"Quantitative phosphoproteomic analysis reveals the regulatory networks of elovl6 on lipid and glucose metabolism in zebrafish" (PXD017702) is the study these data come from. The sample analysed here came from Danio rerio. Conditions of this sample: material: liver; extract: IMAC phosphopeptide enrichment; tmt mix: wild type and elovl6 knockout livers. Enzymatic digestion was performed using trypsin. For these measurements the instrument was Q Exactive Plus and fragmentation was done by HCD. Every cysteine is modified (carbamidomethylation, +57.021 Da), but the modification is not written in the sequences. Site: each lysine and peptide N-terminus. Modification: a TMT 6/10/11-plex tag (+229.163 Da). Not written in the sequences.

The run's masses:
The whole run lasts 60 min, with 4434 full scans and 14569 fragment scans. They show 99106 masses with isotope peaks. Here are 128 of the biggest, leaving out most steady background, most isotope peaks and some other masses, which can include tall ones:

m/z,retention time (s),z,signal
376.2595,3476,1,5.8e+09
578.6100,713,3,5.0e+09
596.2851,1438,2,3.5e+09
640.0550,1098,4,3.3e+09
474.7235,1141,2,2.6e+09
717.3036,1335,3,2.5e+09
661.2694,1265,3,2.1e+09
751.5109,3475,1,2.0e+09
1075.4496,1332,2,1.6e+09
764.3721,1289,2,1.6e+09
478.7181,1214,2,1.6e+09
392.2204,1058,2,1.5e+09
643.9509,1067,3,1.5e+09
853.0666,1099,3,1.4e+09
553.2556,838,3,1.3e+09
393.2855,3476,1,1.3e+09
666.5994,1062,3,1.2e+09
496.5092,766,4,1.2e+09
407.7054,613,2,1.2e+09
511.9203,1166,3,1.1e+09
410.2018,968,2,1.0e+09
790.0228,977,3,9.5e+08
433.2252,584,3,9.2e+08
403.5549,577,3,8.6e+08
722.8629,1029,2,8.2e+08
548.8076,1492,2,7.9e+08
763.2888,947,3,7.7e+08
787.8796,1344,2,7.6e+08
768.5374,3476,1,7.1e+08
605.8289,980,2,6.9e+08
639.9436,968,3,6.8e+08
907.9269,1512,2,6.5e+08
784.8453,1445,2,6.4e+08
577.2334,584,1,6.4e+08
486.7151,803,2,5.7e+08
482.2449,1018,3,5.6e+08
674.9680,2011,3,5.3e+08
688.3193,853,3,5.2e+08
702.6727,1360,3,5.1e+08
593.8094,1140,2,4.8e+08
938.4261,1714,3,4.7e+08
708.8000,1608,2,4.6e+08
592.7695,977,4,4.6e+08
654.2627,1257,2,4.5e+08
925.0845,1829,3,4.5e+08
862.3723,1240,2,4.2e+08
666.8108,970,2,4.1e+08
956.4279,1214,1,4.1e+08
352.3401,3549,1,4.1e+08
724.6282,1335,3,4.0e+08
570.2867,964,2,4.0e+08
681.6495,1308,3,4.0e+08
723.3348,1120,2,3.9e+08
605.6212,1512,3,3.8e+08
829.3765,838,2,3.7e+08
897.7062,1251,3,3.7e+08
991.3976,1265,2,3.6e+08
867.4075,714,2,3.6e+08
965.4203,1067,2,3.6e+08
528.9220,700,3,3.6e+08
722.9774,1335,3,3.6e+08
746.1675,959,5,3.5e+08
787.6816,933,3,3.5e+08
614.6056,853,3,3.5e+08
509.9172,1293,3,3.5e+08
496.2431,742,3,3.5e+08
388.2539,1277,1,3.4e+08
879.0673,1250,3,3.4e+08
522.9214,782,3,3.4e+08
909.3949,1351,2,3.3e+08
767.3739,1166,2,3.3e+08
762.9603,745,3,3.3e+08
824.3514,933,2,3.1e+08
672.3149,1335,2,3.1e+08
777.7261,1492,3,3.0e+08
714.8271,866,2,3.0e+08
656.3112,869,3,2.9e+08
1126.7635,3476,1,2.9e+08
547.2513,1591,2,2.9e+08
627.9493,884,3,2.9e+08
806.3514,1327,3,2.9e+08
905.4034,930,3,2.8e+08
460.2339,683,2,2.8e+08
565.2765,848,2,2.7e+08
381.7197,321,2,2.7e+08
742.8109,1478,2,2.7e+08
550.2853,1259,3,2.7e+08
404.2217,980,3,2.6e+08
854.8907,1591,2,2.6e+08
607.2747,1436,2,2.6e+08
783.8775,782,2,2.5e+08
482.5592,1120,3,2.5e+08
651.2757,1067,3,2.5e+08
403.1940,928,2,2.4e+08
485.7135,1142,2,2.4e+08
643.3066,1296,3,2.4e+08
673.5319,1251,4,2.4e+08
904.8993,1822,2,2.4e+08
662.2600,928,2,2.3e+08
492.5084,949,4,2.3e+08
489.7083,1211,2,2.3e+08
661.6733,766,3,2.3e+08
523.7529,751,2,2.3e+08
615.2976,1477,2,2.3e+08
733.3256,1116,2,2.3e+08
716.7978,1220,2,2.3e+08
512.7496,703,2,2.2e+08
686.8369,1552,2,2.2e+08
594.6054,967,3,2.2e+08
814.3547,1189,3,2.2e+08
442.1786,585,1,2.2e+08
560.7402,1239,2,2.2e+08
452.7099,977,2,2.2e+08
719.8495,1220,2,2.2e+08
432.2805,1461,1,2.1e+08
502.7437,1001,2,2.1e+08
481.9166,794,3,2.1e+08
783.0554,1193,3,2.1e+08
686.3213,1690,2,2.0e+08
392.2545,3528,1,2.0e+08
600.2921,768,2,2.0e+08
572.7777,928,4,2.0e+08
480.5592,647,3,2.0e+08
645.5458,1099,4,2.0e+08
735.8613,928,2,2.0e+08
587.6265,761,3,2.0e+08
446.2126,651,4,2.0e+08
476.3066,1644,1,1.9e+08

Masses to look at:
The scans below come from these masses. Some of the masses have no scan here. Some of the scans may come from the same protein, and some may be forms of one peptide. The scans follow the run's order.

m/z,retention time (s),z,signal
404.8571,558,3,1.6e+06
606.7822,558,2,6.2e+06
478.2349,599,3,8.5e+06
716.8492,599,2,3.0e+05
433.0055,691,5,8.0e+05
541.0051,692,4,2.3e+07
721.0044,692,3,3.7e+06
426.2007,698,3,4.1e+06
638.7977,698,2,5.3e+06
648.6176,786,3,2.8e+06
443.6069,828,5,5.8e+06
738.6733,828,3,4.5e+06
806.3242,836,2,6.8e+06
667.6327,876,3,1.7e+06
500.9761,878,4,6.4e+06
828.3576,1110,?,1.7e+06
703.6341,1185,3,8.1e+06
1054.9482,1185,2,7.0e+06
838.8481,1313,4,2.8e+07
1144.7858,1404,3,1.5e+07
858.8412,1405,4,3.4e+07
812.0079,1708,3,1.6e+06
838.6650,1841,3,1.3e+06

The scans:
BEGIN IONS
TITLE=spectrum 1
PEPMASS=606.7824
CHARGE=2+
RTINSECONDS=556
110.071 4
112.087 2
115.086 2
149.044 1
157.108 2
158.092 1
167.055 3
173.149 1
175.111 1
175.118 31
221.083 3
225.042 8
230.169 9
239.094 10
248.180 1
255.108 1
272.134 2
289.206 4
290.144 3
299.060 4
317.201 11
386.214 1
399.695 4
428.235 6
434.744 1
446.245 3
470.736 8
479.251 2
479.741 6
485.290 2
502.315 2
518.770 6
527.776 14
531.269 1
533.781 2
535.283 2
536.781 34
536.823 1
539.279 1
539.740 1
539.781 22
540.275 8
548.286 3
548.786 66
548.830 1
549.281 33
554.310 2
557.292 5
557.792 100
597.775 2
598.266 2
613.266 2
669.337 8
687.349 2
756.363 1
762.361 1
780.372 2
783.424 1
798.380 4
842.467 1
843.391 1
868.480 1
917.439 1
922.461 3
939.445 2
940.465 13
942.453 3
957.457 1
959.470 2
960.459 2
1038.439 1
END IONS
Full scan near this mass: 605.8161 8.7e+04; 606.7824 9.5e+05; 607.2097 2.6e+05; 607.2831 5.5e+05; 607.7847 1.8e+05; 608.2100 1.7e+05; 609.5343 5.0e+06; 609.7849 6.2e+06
Labelled peaks: 175.118 y1 +R; 290.144 y2 +D; 446.245 y3 +R; 317.201 b1 +S; 485.290 b3 +PA; 1038.439 b7; 157.108 y1-18; 158.092 y1-17; 272.134 y2-18; 428.235 y3-18; 798.380 y7-98; 399.695 y7-98(2+); 554.310 b4-98; 669.337 b5-98; 940.465 b7-98; 470.736 b7-98(2+); 289.206 a1; 557.792 precursor-98(2+); 597.775 precursor-18(2+); 598.266 precursor-17(2+); 112.087 imm. R-17; 230.169 tag ion
Candidates:
1. SPAS(+79.97)DRDR: 0.99

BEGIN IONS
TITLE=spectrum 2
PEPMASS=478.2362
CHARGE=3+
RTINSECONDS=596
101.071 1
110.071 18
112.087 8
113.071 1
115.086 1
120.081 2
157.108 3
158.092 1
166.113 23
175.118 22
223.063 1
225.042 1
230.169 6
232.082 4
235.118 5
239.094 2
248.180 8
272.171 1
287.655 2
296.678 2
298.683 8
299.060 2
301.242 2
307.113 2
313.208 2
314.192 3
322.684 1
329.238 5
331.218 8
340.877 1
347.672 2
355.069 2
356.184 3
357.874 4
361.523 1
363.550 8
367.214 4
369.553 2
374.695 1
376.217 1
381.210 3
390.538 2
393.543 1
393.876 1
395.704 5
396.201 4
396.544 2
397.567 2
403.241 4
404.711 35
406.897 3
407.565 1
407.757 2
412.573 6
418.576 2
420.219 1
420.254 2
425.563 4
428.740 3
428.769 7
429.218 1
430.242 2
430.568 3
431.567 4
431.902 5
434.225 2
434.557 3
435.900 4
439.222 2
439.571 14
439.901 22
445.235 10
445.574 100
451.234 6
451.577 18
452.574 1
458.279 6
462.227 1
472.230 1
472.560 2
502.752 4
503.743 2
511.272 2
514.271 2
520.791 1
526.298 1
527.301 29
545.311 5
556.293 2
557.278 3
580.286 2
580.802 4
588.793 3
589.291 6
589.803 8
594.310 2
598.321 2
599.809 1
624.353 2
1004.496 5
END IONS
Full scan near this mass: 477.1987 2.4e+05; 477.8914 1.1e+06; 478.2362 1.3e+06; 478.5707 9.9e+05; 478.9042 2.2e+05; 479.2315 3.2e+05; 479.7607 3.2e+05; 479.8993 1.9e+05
Labelled peaks: 175.118 y1 +R; 331.218 y2 +R; 166.113 y2(2+); 287.655 y4(2+) +QD; 356.184 y5(2+) +H; 404.711 y6(2+) +P; 329.238 b1 +V; 458.279 b2 +E; 157.108 y1-18; 158.092 y1-17; 313.208 y2-18; 314.192 y2-17; 429.218 y3-17; 556.293 y4-18; 557.278 y4-17; 347.672 y5-17(2+); 395.704 y6-18(2+); 396.201 y6-17(2+); 439.222 y7-98(2+); 503.743 y8-98(2+); 527.301 b3-98; 624.353 b4-98; 381.210 b5-98(2+); 445.235 b6-98(2+); 1004.496 b7-98; 502.752 b7-98(2+); 580.802 b8-98(2+); 301.242 a1; 445.574 precursor-98(3+); 472.230 precursor-18(3+); 472.560 precursor-17(3+); 235.118 int. PH; 101.071 imm. Q; 110.071 imm. H; 112.087 imm. R-17; 230.169 tag ion
Candidates:
1. VES(+79.97)PHQDRR: 0.98

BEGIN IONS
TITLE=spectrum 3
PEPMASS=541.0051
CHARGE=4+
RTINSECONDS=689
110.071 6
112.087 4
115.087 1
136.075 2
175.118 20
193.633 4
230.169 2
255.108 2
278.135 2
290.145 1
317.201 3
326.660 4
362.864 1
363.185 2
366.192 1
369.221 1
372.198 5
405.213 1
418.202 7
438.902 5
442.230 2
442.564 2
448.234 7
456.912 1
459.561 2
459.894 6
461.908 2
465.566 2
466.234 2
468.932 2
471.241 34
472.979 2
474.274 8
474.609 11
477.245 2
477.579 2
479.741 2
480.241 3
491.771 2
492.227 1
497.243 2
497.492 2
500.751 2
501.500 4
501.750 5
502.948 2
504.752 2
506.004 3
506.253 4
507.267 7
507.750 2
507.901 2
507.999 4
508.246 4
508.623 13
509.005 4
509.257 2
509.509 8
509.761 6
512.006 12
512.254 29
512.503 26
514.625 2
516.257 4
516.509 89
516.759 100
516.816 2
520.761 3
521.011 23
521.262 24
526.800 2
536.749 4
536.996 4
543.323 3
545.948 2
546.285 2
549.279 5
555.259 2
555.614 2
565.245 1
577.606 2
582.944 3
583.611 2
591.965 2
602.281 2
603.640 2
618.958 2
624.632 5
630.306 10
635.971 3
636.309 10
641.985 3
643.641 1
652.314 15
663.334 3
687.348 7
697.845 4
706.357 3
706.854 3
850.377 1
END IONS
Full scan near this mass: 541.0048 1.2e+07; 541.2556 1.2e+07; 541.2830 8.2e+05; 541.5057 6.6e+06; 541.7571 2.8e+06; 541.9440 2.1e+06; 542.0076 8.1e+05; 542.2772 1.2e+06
Relative to scan 1, this peptide measures about 948.44 Da heavier. The peaks in common include scan 1's b1, y1 and y2.
Labelled peaks: 175.118 y1 +R; 290.145 y2 +D; 418.202 y3 +Q; 555.259 y4 +H; 278.135 y4(2+); 652.314 y5 +P; 326.660 y5(2+); 317.201 b1 +S; 687.348 b5; 479.741 b7(2+) +RD; 372.198 b8(3+) +R; 448.234 b10(3+) +VE; 850.377 y7-98; 549.279 b8-17(2+); 663.334 b10-17(2+); 706.357 b11-98(2+); 516.509 precursor-98(4+); 536.749 precursor-17(4+); 110.071 imm. H; 112.087 imm. R-17; 230.169 tag ion; 516.759 precursor-98(4+) M+1; 536.996 precursor-17(4+) M+1; 706.854 b11-98(2+) M+1
Candidates:
1. SPASDRDRVES(+79.97)PHQDR: 0.98

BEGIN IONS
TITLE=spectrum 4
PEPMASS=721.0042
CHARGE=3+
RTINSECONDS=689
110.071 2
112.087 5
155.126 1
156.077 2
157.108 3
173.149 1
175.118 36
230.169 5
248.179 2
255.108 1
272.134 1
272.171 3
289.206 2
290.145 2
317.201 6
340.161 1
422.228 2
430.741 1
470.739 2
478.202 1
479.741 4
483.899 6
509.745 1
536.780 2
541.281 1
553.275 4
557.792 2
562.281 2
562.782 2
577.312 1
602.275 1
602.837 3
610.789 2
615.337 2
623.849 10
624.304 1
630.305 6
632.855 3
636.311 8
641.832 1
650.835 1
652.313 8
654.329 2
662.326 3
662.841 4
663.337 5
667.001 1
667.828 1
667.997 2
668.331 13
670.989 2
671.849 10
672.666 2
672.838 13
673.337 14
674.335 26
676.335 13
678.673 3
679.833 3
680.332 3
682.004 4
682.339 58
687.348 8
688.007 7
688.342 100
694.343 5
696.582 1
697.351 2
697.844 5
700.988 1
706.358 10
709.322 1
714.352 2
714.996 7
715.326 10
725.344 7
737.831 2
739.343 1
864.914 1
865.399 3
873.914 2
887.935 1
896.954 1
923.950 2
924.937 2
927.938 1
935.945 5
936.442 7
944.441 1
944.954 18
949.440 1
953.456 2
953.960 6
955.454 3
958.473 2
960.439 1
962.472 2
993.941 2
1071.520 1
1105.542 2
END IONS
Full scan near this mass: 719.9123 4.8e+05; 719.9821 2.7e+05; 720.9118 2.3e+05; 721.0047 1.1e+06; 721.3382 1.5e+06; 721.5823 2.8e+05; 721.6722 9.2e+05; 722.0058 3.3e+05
The same neutral mass as scan 3, at another charge and at about the same time. Shared peaks include scan 3's b1, b5, b7(2+), y1, y2 and y5.
Labelled peaks: 175.118 y1 +R; 290.145 y2 +D; 652.313 y5 +PHQ; 737.831 y11(2+); 317.201 b1 +S; 687.348 b5; 422.228 b6(2+) +R; 958.473 b7 +D; 479.741 b7(2+); 557.792 b8(2+) +R; 671.849 b10(2+) +VE; 993.941 b15(2+); 157.108 y1-18; 272.134 y2-18; 949.440 y8-98; 1105.542 y9-98; 553.275 y9-98(2+); 610.789 y10-98(2+); 873.914 y15-98(2+); 470.739 b7-18(2+); 662.841 b10-18(2+); 663.337 b10-17(2+); 706.358 b11-98(2+); 944.954 b15-98(2+); 289.206 a1; 688.342 precursor-98(3+); 714.996 precursor-18(3+); 715.326 precursor-17(3+); 478.202 int. PHQD; 110.071 imm. H; 112.087 imm. R-17; 230.169 tag ion
Candidates:
1. SPASDRDRVES(+79.97)PHQDR: 0.99

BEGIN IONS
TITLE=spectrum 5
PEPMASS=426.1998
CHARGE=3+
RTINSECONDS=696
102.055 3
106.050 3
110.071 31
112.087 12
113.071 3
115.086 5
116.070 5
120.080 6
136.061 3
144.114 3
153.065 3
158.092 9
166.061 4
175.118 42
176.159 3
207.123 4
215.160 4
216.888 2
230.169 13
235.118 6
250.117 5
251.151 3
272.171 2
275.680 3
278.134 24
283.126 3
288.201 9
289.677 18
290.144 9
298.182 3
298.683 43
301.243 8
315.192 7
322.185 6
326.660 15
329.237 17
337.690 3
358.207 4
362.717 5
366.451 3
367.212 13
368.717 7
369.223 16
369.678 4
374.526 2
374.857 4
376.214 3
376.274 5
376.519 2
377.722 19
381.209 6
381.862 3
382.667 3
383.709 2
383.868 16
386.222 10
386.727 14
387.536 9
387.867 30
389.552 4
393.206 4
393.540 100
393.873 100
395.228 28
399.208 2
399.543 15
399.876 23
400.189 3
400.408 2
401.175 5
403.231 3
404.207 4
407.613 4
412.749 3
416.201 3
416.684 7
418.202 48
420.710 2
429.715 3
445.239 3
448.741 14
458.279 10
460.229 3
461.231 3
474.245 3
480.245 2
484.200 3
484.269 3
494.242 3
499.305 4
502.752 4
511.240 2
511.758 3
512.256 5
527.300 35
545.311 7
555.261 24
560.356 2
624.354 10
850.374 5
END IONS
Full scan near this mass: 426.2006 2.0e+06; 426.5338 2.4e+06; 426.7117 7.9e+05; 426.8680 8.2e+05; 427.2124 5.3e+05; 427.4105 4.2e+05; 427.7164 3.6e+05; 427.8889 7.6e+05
Relative to scan 2, the neutral mass is about 156.11 Da lighter. The peaks in common include that scan's b1, b2 and y1. Shifted by that mass, divided by the ion's charge: scan 2's y5(2+) to 278.134 (y4(2+) here), y6(2+) to 326.660 (y5(2+) here).
Labelled peaks: 175.118 y1 +R; 290.144 y2 +D; 418.202 y3 +Q; 555.261 y4 +H; 278.134 y4(2+); 326.660 y5(2+) +P; 329.237 b1 +V; 458.279 b2 +E; 158.092 y1-17; 400.189 y3-18; 401.175 y3-17; 850.374 y7-98; 527.300 b3-98; 624.354 b4-98; 381.209 b5-98(2+); 445.239 b6-98(2+); 502.752 b7-98(2+); 301.243 a1; 393.540 precursor-98(3+); 102.055 imm. E; 110.071 imm. H; 112.087 imm. R-17; 230.169 tag ion; 393.873 precursor-98(3+) M+1
Candidates:
1. VES(+79.97)PHQDR: 0.99

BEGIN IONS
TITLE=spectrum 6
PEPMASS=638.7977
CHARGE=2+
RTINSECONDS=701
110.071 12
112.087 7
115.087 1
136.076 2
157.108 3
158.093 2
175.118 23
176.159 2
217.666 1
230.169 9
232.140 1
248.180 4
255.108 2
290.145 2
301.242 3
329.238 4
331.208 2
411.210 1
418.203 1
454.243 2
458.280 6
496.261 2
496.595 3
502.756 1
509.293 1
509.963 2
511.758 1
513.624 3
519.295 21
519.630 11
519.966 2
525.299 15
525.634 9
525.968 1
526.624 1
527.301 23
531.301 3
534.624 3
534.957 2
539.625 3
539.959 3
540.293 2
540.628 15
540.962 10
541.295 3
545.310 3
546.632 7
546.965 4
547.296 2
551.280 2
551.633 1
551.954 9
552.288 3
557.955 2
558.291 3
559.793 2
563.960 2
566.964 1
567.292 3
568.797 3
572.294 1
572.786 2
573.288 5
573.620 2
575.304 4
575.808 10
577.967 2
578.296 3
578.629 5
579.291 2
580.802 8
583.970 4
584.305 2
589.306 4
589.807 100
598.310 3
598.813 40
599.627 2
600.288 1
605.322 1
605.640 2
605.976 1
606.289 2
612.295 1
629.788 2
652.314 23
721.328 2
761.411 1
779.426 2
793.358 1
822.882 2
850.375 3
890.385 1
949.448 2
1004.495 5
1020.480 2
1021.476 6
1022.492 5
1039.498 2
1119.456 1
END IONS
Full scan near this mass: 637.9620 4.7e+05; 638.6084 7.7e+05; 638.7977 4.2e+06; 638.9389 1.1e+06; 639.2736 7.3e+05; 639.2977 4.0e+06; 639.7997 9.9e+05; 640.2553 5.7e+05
The same neutral mass as scan 5, at another charge and at about the same time. The peaks in common include scan 5's b1, b2, y1, y2 and y3.
Labelled peaks: 175.118 y1 +R; 290.145 y2 +D; 418.203 y3 +Q; 652.314 y5 +PH; 329.238 b1 +V; 458.280 b2 +E; 157.108 y1-18; 158.093 y1-17; 850.375 y7-98; 527.301 b3-98; 761.411 b5-98; 1004.495 b7-98; 502.756 b7-98(2+); 301.242 a1; 589.807 precursor-98(2+); 629.788 precursor-18(2+); 110.071 imm. H; 112.087 imm. R-17; 230.169 tag ion
Candidates:
1. VES(+79.97)PHQDR: 0.99

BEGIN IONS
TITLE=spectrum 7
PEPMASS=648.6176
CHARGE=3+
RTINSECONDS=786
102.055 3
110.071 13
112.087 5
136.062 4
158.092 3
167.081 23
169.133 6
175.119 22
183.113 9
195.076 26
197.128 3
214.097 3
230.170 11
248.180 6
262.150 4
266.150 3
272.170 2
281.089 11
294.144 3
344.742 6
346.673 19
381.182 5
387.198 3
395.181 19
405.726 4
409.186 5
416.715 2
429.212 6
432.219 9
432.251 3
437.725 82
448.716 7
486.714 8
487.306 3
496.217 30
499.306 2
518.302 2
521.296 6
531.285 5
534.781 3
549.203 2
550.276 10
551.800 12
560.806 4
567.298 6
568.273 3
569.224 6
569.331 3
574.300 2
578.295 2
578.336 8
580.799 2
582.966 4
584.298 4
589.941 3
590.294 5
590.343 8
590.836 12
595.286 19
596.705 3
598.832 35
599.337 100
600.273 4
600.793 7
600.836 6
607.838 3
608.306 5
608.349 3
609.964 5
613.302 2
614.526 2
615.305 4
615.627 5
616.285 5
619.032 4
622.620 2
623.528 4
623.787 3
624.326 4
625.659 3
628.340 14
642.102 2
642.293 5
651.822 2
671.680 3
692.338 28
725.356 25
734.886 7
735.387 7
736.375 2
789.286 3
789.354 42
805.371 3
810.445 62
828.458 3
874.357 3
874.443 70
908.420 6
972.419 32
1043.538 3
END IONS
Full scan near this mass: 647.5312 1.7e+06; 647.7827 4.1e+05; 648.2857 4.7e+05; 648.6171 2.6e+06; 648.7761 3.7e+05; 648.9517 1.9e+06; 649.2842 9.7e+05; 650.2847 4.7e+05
Labelled peaks: no ion series assigned
Candidates: unidentified

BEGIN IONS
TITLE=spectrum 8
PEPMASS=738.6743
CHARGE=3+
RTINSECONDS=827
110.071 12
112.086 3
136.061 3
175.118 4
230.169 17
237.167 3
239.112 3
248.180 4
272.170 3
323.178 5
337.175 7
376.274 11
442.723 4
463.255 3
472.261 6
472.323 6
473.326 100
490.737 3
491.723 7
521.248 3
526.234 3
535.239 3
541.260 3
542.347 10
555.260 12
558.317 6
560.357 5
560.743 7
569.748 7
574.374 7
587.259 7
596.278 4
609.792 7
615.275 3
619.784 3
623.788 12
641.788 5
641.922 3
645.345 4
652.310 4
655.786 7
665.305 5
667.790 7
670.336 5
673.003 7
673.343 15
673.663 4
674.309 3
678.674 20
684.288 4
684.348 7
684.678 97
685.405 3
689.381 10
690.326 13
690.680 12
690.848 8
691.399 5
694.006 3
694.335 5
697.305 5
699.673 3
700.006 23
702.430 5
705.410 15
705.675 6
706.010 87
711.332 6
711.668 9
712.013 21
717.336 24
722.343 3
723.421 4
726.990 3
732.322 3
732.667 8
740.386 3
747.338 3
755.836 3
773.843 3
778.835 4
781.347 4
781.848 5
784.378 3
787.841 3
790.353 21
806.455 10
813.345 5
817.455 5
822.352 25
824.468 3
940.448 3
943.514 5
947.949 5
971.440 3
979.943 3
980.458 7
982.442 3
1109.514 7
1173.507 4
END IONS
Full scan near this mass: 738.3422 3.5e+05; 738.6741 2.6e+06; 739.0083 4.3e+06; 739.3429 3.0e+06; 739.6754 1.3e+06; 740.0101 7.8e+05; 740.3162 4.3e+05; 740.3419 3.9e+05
Labelled peaks: 376.274 y1 +K; 473.326 y2 +P; 237.167 y2(2+); 560.357 y3 +S; 723.421 y4 +Y; 521.248 y6(2+) +HT(+79.97); 558.317 b3 +GRD; 673.343 b4 +D; 337.175 b4(2+); 1173.507 b8; 587.259 b8(2+); 655.786 b9(2+) +H; 542.347 y3-18; 272.170 y3-17(2+); 705.410 y4-18; 806.455 y5-98; 943.514 y6-98; 472.261 y6-98(2+); 722.343 y10-98(2+); 1109.514 b8-64; 697.305 b10-98(2+); 778.835 b11-98(2+); 822.352 b12-98(2+); 645.345 a4; 706.010 precursor-98(3+); 717.336 precursor-64(3+); 732.667 precursor-18(3+); 110.071 imm. H; 112.086 imm. R-17; 230.169 tag ion
Candidates:
1. GRDDM(+15.99)SHEHT(+79.97)YSPK: 0.90
2. GRDDM(+15.99)SHEHTYS(+79.97)PK: 0.10
Same sequence; the site is what is uncertain.

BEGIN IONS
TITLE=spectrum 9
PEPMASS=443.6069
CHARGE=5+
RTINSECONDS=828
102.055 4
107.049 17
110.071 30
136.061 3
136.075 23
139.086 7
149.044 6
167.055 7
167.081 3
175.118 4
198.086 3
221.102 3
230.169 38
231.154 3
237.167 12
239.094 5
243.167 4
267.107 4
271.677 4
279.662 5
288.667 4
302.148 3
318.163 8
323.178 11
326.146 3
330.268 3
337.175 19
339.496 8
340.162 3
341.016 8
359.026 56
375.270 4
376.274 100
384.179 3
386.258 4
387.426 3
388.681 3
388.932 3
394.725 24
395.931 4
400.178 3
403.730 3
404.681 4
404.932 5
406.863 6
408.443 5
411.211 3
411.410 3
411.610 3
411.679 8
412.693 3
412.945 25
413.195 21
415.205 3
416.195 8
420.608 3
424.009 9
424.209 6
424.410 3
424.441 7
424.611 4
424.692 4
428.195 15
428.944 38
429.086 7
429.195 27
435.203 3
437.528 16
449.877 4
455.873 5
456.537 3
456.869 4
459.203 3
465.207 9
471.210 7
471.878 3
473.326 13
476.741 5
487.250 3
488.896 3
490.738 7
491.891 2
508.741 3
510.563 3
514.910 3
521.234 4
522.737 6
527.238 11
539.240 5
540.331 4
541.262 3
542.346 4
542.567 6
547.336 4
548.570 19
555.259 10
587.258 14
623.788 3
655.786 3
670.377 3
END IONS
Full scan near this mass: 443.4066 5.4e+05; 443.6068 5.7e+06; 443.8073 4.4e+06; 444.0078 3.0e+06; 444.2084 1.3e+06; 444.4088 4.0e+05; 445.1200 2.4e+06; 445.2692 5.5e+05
The same neutral mass as scan 8, in a different charge state and at about the same time. A modification may sit on another residue here, which would move the fragments between the two sites. The peaks in common include scan 8's b4(2+), b8(2+), b9(2+), y1, y2 and y2(2+).
Labelled peaks: 376.274 y1 +K; 473.326 y2 +P; 237.167 y2(2+); 279.662 b3(2+) +GRD; 337.175 b4(2+) +D; 522.737 b7(2+) +M(+15.99)SH; 587.258 b8(2+) +E; 655.786 b9(2+) +H; 437.528 b9(3+); 471.210 b10(3+) +T; 542.346 y3-98; 271.677 y3-98(2+); 403.730 y5-98(2+); 424.009 precursor-98(5+); 102.055 imm. E; 110.071 imm. H; 136.075 imm. Y; 230.169 tag ion; 424.209 precursor-98(5+) M+1; 424.410 precursor-98(5+) M+2; 424.611 precursor-98(5+) M+3
Candidates:
1. GRDDM(+15.99)SHEHTYS(+79.97)PK: 0.95

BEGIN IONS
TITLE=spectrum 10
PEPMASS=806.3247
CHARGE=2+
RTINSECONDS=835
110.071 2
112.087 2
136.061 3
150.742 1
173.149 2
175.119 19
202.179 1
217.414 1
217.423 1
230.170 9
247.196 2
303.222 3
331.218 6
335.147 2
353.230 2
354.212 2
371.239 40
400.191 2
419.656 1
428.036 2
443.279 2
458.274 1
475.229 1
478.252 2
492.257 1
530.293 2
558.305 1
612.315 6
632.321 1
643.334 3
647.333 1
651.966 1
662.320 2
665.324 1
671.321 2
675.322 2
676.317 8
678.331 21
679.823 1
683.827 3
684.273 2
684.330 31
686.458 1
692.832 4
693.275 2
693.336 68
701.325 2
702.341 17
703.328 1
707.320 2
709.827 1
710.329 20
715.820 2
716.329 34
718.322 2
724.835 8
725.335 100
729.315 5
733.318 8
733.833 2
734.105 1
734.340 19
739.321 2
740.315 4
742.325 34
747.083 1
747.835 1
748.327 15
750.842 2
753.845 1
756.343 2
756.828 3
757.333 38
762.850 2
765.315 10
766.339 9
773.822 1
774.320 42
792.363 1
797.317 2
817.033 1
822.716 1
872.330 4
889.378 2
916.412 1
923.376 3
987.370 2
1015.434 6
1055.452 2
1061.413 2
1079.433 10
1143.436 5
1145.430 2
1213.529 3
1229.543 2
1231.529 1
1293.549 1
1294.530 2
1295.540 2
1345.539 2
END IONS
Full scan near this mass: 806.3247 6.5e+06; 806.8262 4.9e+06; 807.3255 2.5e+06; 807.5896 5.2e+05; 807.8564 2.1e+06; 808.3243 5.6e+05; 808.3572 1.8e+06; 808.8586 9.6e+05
Labelled peaks: 175.119 y1 +R; 371.239 y3 +PV; 458.274 y4 +S; 872.330 y7 +S(+79.97)CS; 331.218 b1 +T; 478.252 b2 +M(+15.99); 740.315 b4 +M(+15.99)D; 353.230 y3-18; 354.212 y3-17; 889.378 y8-98; 676.317 b4-64; 1143.436 b8-98; 303.222 a1; 757.333 precursor-98(2+); 774.320 precursor-64(2+); 797.317 precursor-18(2+); 112.087 imm. R-17; 230.170 tag ion
Candidates:
1. TM(+15.99)M(+15.99)DS(+79.97)CSSPVR: 0.40
2. TM(+15.99)M(+15.99)DSCSS(+79.97)PVR: 0.35
3. TM(+15.99)M(+15.99)DSCS(+79.97)SPVR: 0.25
Same sequence; the site is what is uncertain.

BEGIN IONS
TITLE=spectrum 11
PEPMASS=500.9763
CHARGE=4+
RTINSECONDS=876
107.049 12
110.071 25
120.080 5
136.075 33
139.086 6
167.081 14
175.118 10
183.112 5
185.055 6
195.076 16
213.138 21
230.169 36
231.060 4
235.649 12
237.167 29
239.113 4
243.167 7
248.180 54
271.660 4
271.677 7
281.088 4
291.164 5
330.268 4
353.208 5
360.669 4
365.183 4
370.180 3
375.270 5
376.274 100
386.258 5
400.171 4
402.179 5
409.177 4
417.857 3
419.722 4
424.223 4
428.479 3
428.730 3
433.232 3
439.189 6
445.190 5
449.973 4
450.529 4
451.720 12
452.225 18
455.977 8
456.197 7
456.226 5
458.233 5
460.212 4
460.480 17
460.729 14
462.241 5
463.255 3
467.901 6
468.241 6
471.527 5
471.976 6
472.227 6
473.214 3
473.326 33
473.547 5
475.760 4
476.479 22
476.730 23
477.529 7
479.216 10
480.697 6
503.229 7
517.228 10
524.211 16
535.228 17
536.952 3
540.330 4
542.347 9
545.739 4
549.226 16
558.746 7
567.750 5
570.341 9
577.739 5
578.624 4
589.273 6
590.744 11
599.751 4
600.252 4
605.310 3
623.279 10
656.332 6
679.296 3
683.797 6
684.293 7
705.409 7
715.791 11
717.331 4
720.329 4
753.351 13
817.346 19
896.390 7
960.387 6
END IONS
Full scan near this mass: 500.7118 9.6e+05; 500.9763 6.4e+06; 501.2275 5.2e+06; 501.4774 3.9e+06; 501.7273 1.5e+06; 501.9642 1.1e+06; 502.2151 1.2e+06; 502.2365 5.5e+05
Against scan 9, this peptide measures about 213.12 Da lighter. The peaks in common include scan 9's y1, y2 and y2(2+). Moved by the same mass, divided by the ion's charge: scan 9's b8(2+) to 480.697 (b6(2+) here), b9(2+) to 549.226 (b7(2+) here), b10(3+) to 400.171 (b8(3+) here).
Labelled peaks: 376.274 y1 +K; 473.326 y2 +P; 237.167 y2(2+); 960.387 b6; 480.697 b6(2+); 549.226 b7(2+) +H; 599.751 b8(2+) +T; 400.171 b8(3+); 542.347 y3-98; 271.677 y3-98(2+); 705.409 y4-98; 353.208 y4-98(2+); 605.310 y8-98(2+); 896.390 b6-64; 590.744 b8-18(2+); 715.791 b10-98(2+); 476.479 precursor-98(4+); 110.071 imm. H; 136.075 imm. Y; 230.169 tag ion; 476.730 precursor-98(4+) M+1; 600.252 b8(2+) M+1
Candidates:
1. DDM(+15.99)SHEHTYS(+79.97)PK: 0.95

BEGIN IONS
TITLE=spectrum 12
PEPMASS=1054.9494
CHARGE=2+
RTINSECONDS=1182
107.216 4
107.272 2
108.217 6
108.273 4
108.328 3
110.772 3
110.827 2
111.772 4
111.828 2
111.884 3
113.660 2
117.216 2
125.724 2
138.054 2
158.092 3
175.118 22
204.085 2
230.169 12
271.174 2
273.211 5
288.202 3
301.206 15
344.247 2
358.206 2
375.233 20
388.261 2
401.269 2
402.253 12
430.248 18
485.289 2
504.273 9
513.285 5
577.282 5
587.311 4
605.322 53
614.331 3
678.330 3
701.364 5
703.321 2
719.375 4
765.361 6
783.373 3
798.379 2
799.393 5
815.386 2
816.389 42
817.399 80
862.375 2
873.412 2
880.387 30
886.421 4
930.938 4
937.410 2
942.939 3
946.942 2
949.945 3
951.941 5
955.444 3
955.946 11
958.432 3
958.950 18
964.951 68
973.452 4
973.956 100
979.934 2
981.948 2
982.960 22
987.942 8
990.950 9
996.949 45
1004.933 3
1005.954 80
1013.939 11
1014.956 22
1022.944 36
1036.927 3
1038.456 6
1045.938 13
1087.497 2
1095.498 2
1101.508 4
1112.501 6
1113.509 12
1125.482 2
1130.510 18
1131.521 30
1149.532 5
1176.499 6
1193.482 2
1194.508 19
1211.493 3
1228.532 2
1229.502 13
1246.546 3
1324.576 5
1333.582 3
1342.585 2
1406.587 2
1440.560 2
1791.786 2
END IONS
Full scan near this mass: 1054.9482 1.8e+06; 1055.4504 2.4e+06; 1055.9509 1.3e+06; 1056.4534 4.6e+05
Labelled peaks: 175.118 y1 +R; 288.202 y2 +I; 375.233 y3 +S; 504.273 y4 +E; 605.322 y5 +T; 817.399 y7 +PD; 1229.502 y11; 301.206 b1 +A; 430.248 b2 +E; 577.282 b3 +M(+15.99); 678.330 b4 +T; 765.361 b5 +S; 880.387 b6 +N(+0.98); 937.410 b7 +G; 158.092 y1-17; 271.174 y2-17; 358.206 y3-17; 587.311 y5-18; 703.321 y6-17; 799.393 y7-18; 886.421 y8-18; 973.452 y9-18; 1131.521 y11-98; 1211.493 y11-18; 1246.546 y12-98; 1333.582 y13-98; 513.285 b3-64; 614.331 b4-64; 701.364 b5-64; 816.389 b6-64; 862.375 b6-18; 873.412 b7-64; 1194.508 b10-98; 1406.587 b12-98; 1440.560 b12-64; 273.211 a1; 402.253 a2; 1005.954 precursor-98(2+); 1022.944 precursor-64(2+); 1045.938 precursor-18(2+); 230.169 tag ion
Candidates:
1. AEM(+15.99)TSN(+0.98)GT(+79.97)SSPDTESIR: 0.90

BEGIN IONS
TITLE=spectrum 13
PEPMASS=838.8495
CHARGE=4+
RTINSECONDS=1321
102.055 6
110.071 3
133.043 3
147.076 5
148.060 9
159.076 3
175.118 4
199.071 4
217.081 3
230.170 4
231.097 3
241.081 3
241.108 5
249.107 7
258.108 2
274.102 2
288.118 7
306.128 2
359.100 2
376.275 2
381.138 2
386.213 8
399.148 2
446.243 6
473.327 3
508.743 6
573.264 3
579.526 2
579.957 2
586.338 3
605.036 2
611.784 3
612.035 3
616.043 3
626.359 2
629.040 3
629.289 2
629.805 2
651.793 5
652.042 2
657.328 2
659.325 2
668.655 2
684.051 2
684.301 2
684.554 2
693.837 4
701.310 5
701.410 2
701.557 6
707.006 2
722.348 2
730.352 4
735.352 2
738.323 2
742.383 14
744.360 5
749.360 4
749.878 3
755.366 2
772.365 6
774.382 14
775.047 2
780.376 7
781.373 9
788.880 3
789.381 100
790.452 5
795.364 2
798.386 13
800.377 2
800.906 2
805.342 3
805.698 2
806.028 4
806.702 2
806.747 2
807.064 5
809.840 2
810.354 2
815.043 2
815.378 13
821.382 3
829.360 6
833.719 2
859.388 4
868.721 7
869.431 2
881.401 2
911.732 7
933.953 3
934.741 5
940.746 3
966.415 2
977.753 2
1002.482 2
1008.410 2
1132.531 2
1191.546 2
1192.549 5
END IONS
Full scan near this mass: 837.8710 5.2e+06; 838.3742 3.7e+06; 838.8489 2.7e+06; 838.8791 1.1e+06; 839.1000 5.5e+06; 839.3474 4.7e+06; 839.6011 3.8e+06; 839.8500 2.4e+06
Labelled peaks: 148.060 y1 +E; 249.107 y2 +T; 306.128 y3 +G; 508.743 b7(2+); 573.264 b8(2+) +E; 629.805 b9(2+) +L; 693.837 b10(2+) +Q; 744.360 b11(2+) +T; 800.906 b12(2+) +I; 869.431 b13(2+) +H; 579.957 b13(3+); 933.953 b14(2+) +E; 1002.482 b15(2+) +H; 668.655 b15(3+); 730.352 b18(3+) +GGA; 749.360 b19(3+) +G; 231.097 y2-18; 288.118 y3-18; 735.352 b11-18(2+); 102.055 imm. E; 110.071 imm. H; 133.043 imm. C(cam); 230.170 tag ion
Candidates:
1. DRPSESDELQTIHEHGGAGS(+79.97)ECESEGTE: 0.55
2. DRPSESDELQTIHEHGGAGSECES(+79.97)EGTE: 0.40
Same sequence; the site is what is uncertain.

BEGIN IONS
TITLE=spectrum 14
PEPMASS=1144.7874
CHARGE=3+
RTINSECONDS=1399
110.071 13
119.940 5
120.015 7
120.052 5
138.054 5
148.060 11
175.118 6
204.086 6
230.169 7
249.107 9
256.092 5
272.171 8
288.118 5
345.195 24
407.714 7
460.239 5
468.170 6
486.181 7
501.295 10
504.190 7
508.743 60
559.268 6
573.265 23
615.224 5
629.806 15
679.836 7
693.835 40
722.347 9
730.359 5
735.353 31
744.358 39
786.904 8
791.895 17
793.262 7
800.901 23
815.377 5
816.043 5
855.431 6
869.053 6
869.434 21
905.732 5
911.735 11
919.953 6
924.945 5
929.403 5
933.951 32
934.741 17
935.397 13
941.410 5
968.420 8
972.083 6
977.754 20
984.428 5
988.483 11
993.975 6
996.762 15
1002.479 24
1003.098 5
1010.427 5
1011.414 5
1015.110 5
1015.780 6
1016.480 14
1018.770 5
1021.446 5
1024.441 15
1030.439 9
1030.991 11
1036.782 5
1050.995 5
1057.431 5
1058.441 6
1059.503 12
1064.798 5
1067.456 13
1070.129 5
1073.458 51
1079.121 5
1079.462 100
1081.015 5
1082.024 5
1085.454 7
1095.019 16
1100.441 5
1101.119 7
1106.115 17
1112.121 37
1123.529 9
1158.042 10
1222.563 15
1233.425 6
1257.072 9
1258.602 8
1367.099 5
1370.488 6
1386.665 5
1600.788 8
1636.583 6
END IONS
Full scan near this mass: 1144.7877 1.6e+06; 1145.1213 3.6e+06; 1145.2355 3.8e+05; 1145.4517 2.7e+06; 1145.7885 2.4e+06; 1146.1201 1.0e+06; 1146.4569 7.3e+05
Labelled peaks: 148.060 y1 +E; 249.107 y2 +T; 345.195 b1 +D; 501.295 b2 +R; 407.714 b5(2+) +PSE; 1016.480 b7 +SD; 508.743 b7(2+); 573.265 b8(2+) +E; 1258.602 b9 +L; 629.806 b9(2+); 1386.665 b10 +Q; 693.835 b10(2+); 744.358 b11(2+) +T; 1600.788 b12 +I; 800.901 b12(2+); 869.434 b13(2+) +H; 933.951 b14(2+) +E; 1002.479 b15(2+) +H; 1030.991 b16(2+) +G; 1059.503 b17(2+) +G; 1095.019 b18(2+) +A; 1123.529 b19(2+) +G; 288.118 y3-18; 504.190 y5-98; 793.262 y7-98; 735.353 b11-18(2+); 791.895 b12-18(2+); 924.945 b14-18(2+); 993.975 b15-17(2+); 1050.995 b17-17(2+); 1158.042 b20-98(2+); 1222.563 b21-98(2+); 1367.099 b23-98(2+); 988.483 a7; 1112.121 precursor-98(3+); 110.071 imm. H; 230.169 tag ion
Candidates:
1. DRPSESDELQTIHEHGGAGS(+79.97)ECES(+79.97)EGTE: 0.90
2. DRPSESDELQTIHEHGGAGS(+79.97)ECESEGT(+79.97)E: 0.10
Same sequence; the site is what is uncertain.

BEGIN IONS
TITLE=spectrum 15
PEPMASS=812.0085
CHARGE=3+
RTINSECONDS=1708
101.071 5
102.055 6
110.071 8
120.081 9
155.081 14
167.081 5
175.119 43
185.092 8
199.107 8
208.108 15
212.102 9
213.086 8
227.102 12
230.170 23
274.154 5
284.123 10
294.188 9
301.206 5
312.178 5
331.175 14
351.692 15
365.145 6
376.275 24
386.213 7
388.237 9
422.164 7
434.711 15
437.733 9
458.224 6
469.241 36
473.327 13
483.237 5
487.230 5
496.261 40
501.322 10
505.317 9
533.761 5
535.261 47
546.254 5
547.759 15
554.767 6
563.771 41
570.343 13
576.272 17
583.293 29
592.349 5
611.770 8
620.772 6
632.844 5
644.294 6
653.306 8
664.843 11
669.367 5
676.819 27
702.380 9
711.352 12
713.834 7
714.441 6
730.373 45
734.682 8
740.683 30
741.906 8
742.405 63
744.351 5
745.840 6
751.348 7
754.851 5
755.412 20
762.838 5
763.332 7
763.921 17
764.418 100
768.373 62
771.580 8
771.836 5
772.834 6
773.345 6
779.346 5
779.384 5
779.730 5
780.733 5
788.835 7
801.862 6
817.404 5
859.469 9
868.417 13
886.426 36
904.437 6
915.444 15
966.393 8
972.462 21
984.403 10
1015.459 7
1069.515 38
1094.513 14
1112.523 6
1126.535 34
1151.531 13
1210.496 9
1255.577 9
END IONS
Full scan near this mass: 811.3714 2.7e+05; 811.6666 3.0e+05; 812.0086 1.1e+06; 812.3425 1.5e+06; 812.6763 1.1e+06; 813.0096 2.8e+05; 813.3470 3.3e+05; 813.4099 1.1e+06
Labelled peaks: 175.119 y1 +R; 312.178 y2 +H; 496.261 y4 +PS; 583.293 y5 +S; 711.352 y6 +Q; 768.373 y7 +G; 915.444 y8 +F; 458.224 y8(2+); 972.462 y9 +G; 1069.515 y10 +P; 535.261 y10(2+); 1126.535 y11 +G; 563.771 y11(2+); 1255.577 y12 +E; 676.819 y13(2+) +P; 301.206 b1 +A; 388.237 b2 +S; 501.322 b3 +L; 751.348 y7-17; 554.767 y11-18(2+); 754.851 y15-98(2+); 570.343 b4-98; 730.373 b5-98; 817.404 b6-98; 984.403 b7-98; 1210.496 b9-98; 473.327 a3; 779.346 precursor-98(3+); 155.081 int. GP; 167.081 int. SP-18; 185.092 int. SP; 199.107 int. PE-28; 212.102 int. GPG; 227.102 int. PE; 284.123 int. PEG; 487.230 int. PGFGQ; 101.071 imm. Q; 102.055 imm. E; 110.071 imm. H; 120.081 imm. F; 230.170 tag ion
Candidates:
1. ASLS(+79.97)CSS(+79.97)PEGPGFGQSPSHR: 0.90
2. ASLSCS(+79.97)S(+79.97)PEGPGFGQSPSHR: 0.05
Same sequence; the site is what is uncertain.

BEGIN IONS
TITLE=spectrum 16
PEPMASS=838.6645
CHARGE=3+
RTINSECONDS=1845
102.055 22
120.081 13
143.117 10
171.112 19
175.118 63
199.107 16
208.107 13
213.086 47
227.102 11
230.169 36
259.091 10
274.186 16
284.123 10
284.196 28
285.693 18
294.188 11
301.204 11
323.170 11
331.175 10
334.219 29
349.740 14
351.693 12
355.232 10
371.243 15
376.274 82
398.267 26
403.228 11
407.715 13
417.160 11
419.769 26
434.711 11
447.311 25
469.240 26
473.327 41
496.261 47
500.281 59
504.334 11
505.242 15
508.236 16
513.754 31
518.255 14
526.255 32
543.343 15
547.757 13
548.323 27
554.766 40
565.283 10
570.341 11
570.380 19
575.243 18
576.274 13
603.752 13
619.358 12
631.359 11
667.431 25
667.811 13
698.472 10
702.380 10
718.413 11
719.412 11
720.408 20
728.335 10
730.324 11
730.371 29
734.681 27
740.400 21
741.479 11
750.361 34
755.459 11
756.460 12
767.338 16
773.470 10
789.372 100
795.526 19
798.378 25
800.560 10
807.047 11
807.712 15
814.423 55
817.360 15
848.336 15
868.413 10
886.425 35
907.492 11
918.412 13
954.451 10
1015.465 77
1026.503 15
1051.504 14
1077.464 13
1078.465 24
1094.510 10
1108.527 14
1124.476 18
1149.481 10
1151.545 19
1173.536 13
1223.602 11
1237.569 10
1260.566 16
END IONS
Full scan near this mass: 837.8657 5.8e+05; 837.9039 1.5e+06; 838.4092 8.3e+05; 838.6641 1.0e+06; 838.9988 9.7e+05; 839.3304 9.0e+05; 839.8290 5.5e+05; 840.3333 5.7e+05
Relative to scan 15, this peptide measures about 79.97 Da heavier. Shared peaks include scan 15's b1, y1 and y4. Shifted by that mass, divided by the ion's charge: that scan's y7 to 848.336, y10 to 1149.481, y10(2+) to 575.243, y11(2+) to 603.752.
Labelled peaks: 175.118 y1 +R; 496.261 y4 +PSH; 848.336 y7 +GQS(+79.97); 1149.481 y10 +PGF; 575.243 y10(2+); 603.752 y11(2+) +G; 301.204 b1 +A; 565.283 y5-98; 750.361 y7-98; 954.451 y9-98; 1051.504 y10-98; 526.255 y10-98(2+); 1108.527 y11-98; 554.766 y11-98(2+); 1237.569 y12-98; 667.811 y13-98(2+); 570.341 b4-98; 730.371 b5-98; 473.327 a3; 284.123 int. PEG; 102.055 imm. E; 120.081 imm. F; 230.169 tag ion
Candidates:
1. ASLS(+79.97)CSS(+79.97)PEGPGFGQS(+79.97)PSHR: 0.55
2. ASLSCS(+79.97)S(+79.97)PEGPGFGQS(+79.97)PSHR: 0.15
3. AS(+79.97)LSCSS(+79.97)PEGPGFGQS(+79.97)PSHR: 0.15
4. ASLS(+79.97)CS(+79.97)SPEGPGFGQS(+79.97)PSHR: 0.10
Same sequence; the site is what is uncertain.

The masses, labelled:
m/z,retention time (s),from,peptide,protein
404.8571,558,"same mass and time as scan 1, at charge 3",SPAS(+79.97)DRDR,tut7
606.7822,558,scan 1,SPAS(+79.97)DRDR,tut7
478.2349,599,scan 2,VES(+79.97)PHQDRR,tut7
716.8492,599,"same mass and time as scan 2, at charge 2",VES(+79.97)PHQDRR,tut7
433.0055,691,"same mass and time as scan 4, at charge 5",SPASDRDRVES(+79.97)PHQDR,tut7
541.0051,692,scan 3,SPASDRDRVES(+79.97)PHQDR,tut7
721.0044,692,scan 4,SPASDRDRVES(+79.97)PHQDR,tut7
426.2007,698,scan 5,VES(+79.97)PHQDR,tut7
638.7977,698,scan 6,VES(+79.97)PHQDR,tut7
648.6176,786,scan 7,not assigned,-
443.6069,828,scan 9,GRDDM(+15.99)SHEHTYS(+79.97)PK,tut7
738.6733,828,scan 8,GRDDM(+15.99)SHEHT(+79.97)YSPK (site uncertain),tut7
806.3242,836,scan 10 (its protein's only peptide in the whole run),TM(+15.99)M(+15.99)DS(+79.97)CSSPVR (site uncertain),greb1l (rests on one peptide)
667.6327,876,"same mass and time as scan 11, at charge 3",DDM(+15.99)SHEHTYS(+79.97)PK,tut7
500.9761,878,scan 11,DDM(+15.99)SHEHTYS(+79.97)PK,tut7
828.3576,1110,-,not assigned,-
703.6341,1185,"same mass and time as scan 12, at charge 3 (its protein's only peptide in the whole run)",AEM(+15.99)TSN(+0.98)GT(+79.97)SSPDTESIR,palm2akap2 (rests on one peptide)
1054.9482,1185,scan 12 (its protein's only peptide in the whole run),AEM(+15.99)TSN(+0.98)GT(+79.97)SSPDTESIR,palm2akap2 (rests on one peptide)
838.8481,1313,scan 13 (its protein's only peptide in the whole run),DRPSESDELQTIHEHGGAGS(+79.97)ECESEGTE (site uncertain),mbpb (rests on one peptide)
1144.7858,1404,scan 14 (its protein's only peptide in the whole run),DRPSESDELQTIHEHGGAGS(+79.97)ECES(+79.97)EGTE (site uncertain),mbpb (rests on one peptide)
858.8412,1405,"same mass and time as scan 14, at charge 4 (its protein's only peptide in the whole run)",DRPSESDELQTIHEHGGAGS(+79.97)ECES(+79.97)EGTE (site uncertain),mbpb (rests on one peptide)
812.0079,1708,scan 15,ASLS(+79.97)CSS(+79.97)PEGPGFGQSPSHR (site uncertain),tut7
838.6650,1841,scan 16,ASLS(+79.97)CSS(+79.97)PEGPGFGQS(+79.97)PSHR (site uncertain),tut7

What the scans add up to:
- Scans 1, 2, 3, 4, 5, 6, 8, 9, 11, 15 and 16: 7 peptides of Terminal uridylyltransferase 7 (tut7, A0AC58JMP8). These scans cover residues 30-43, 50-69 and 1147-1163 of its 1198 residues.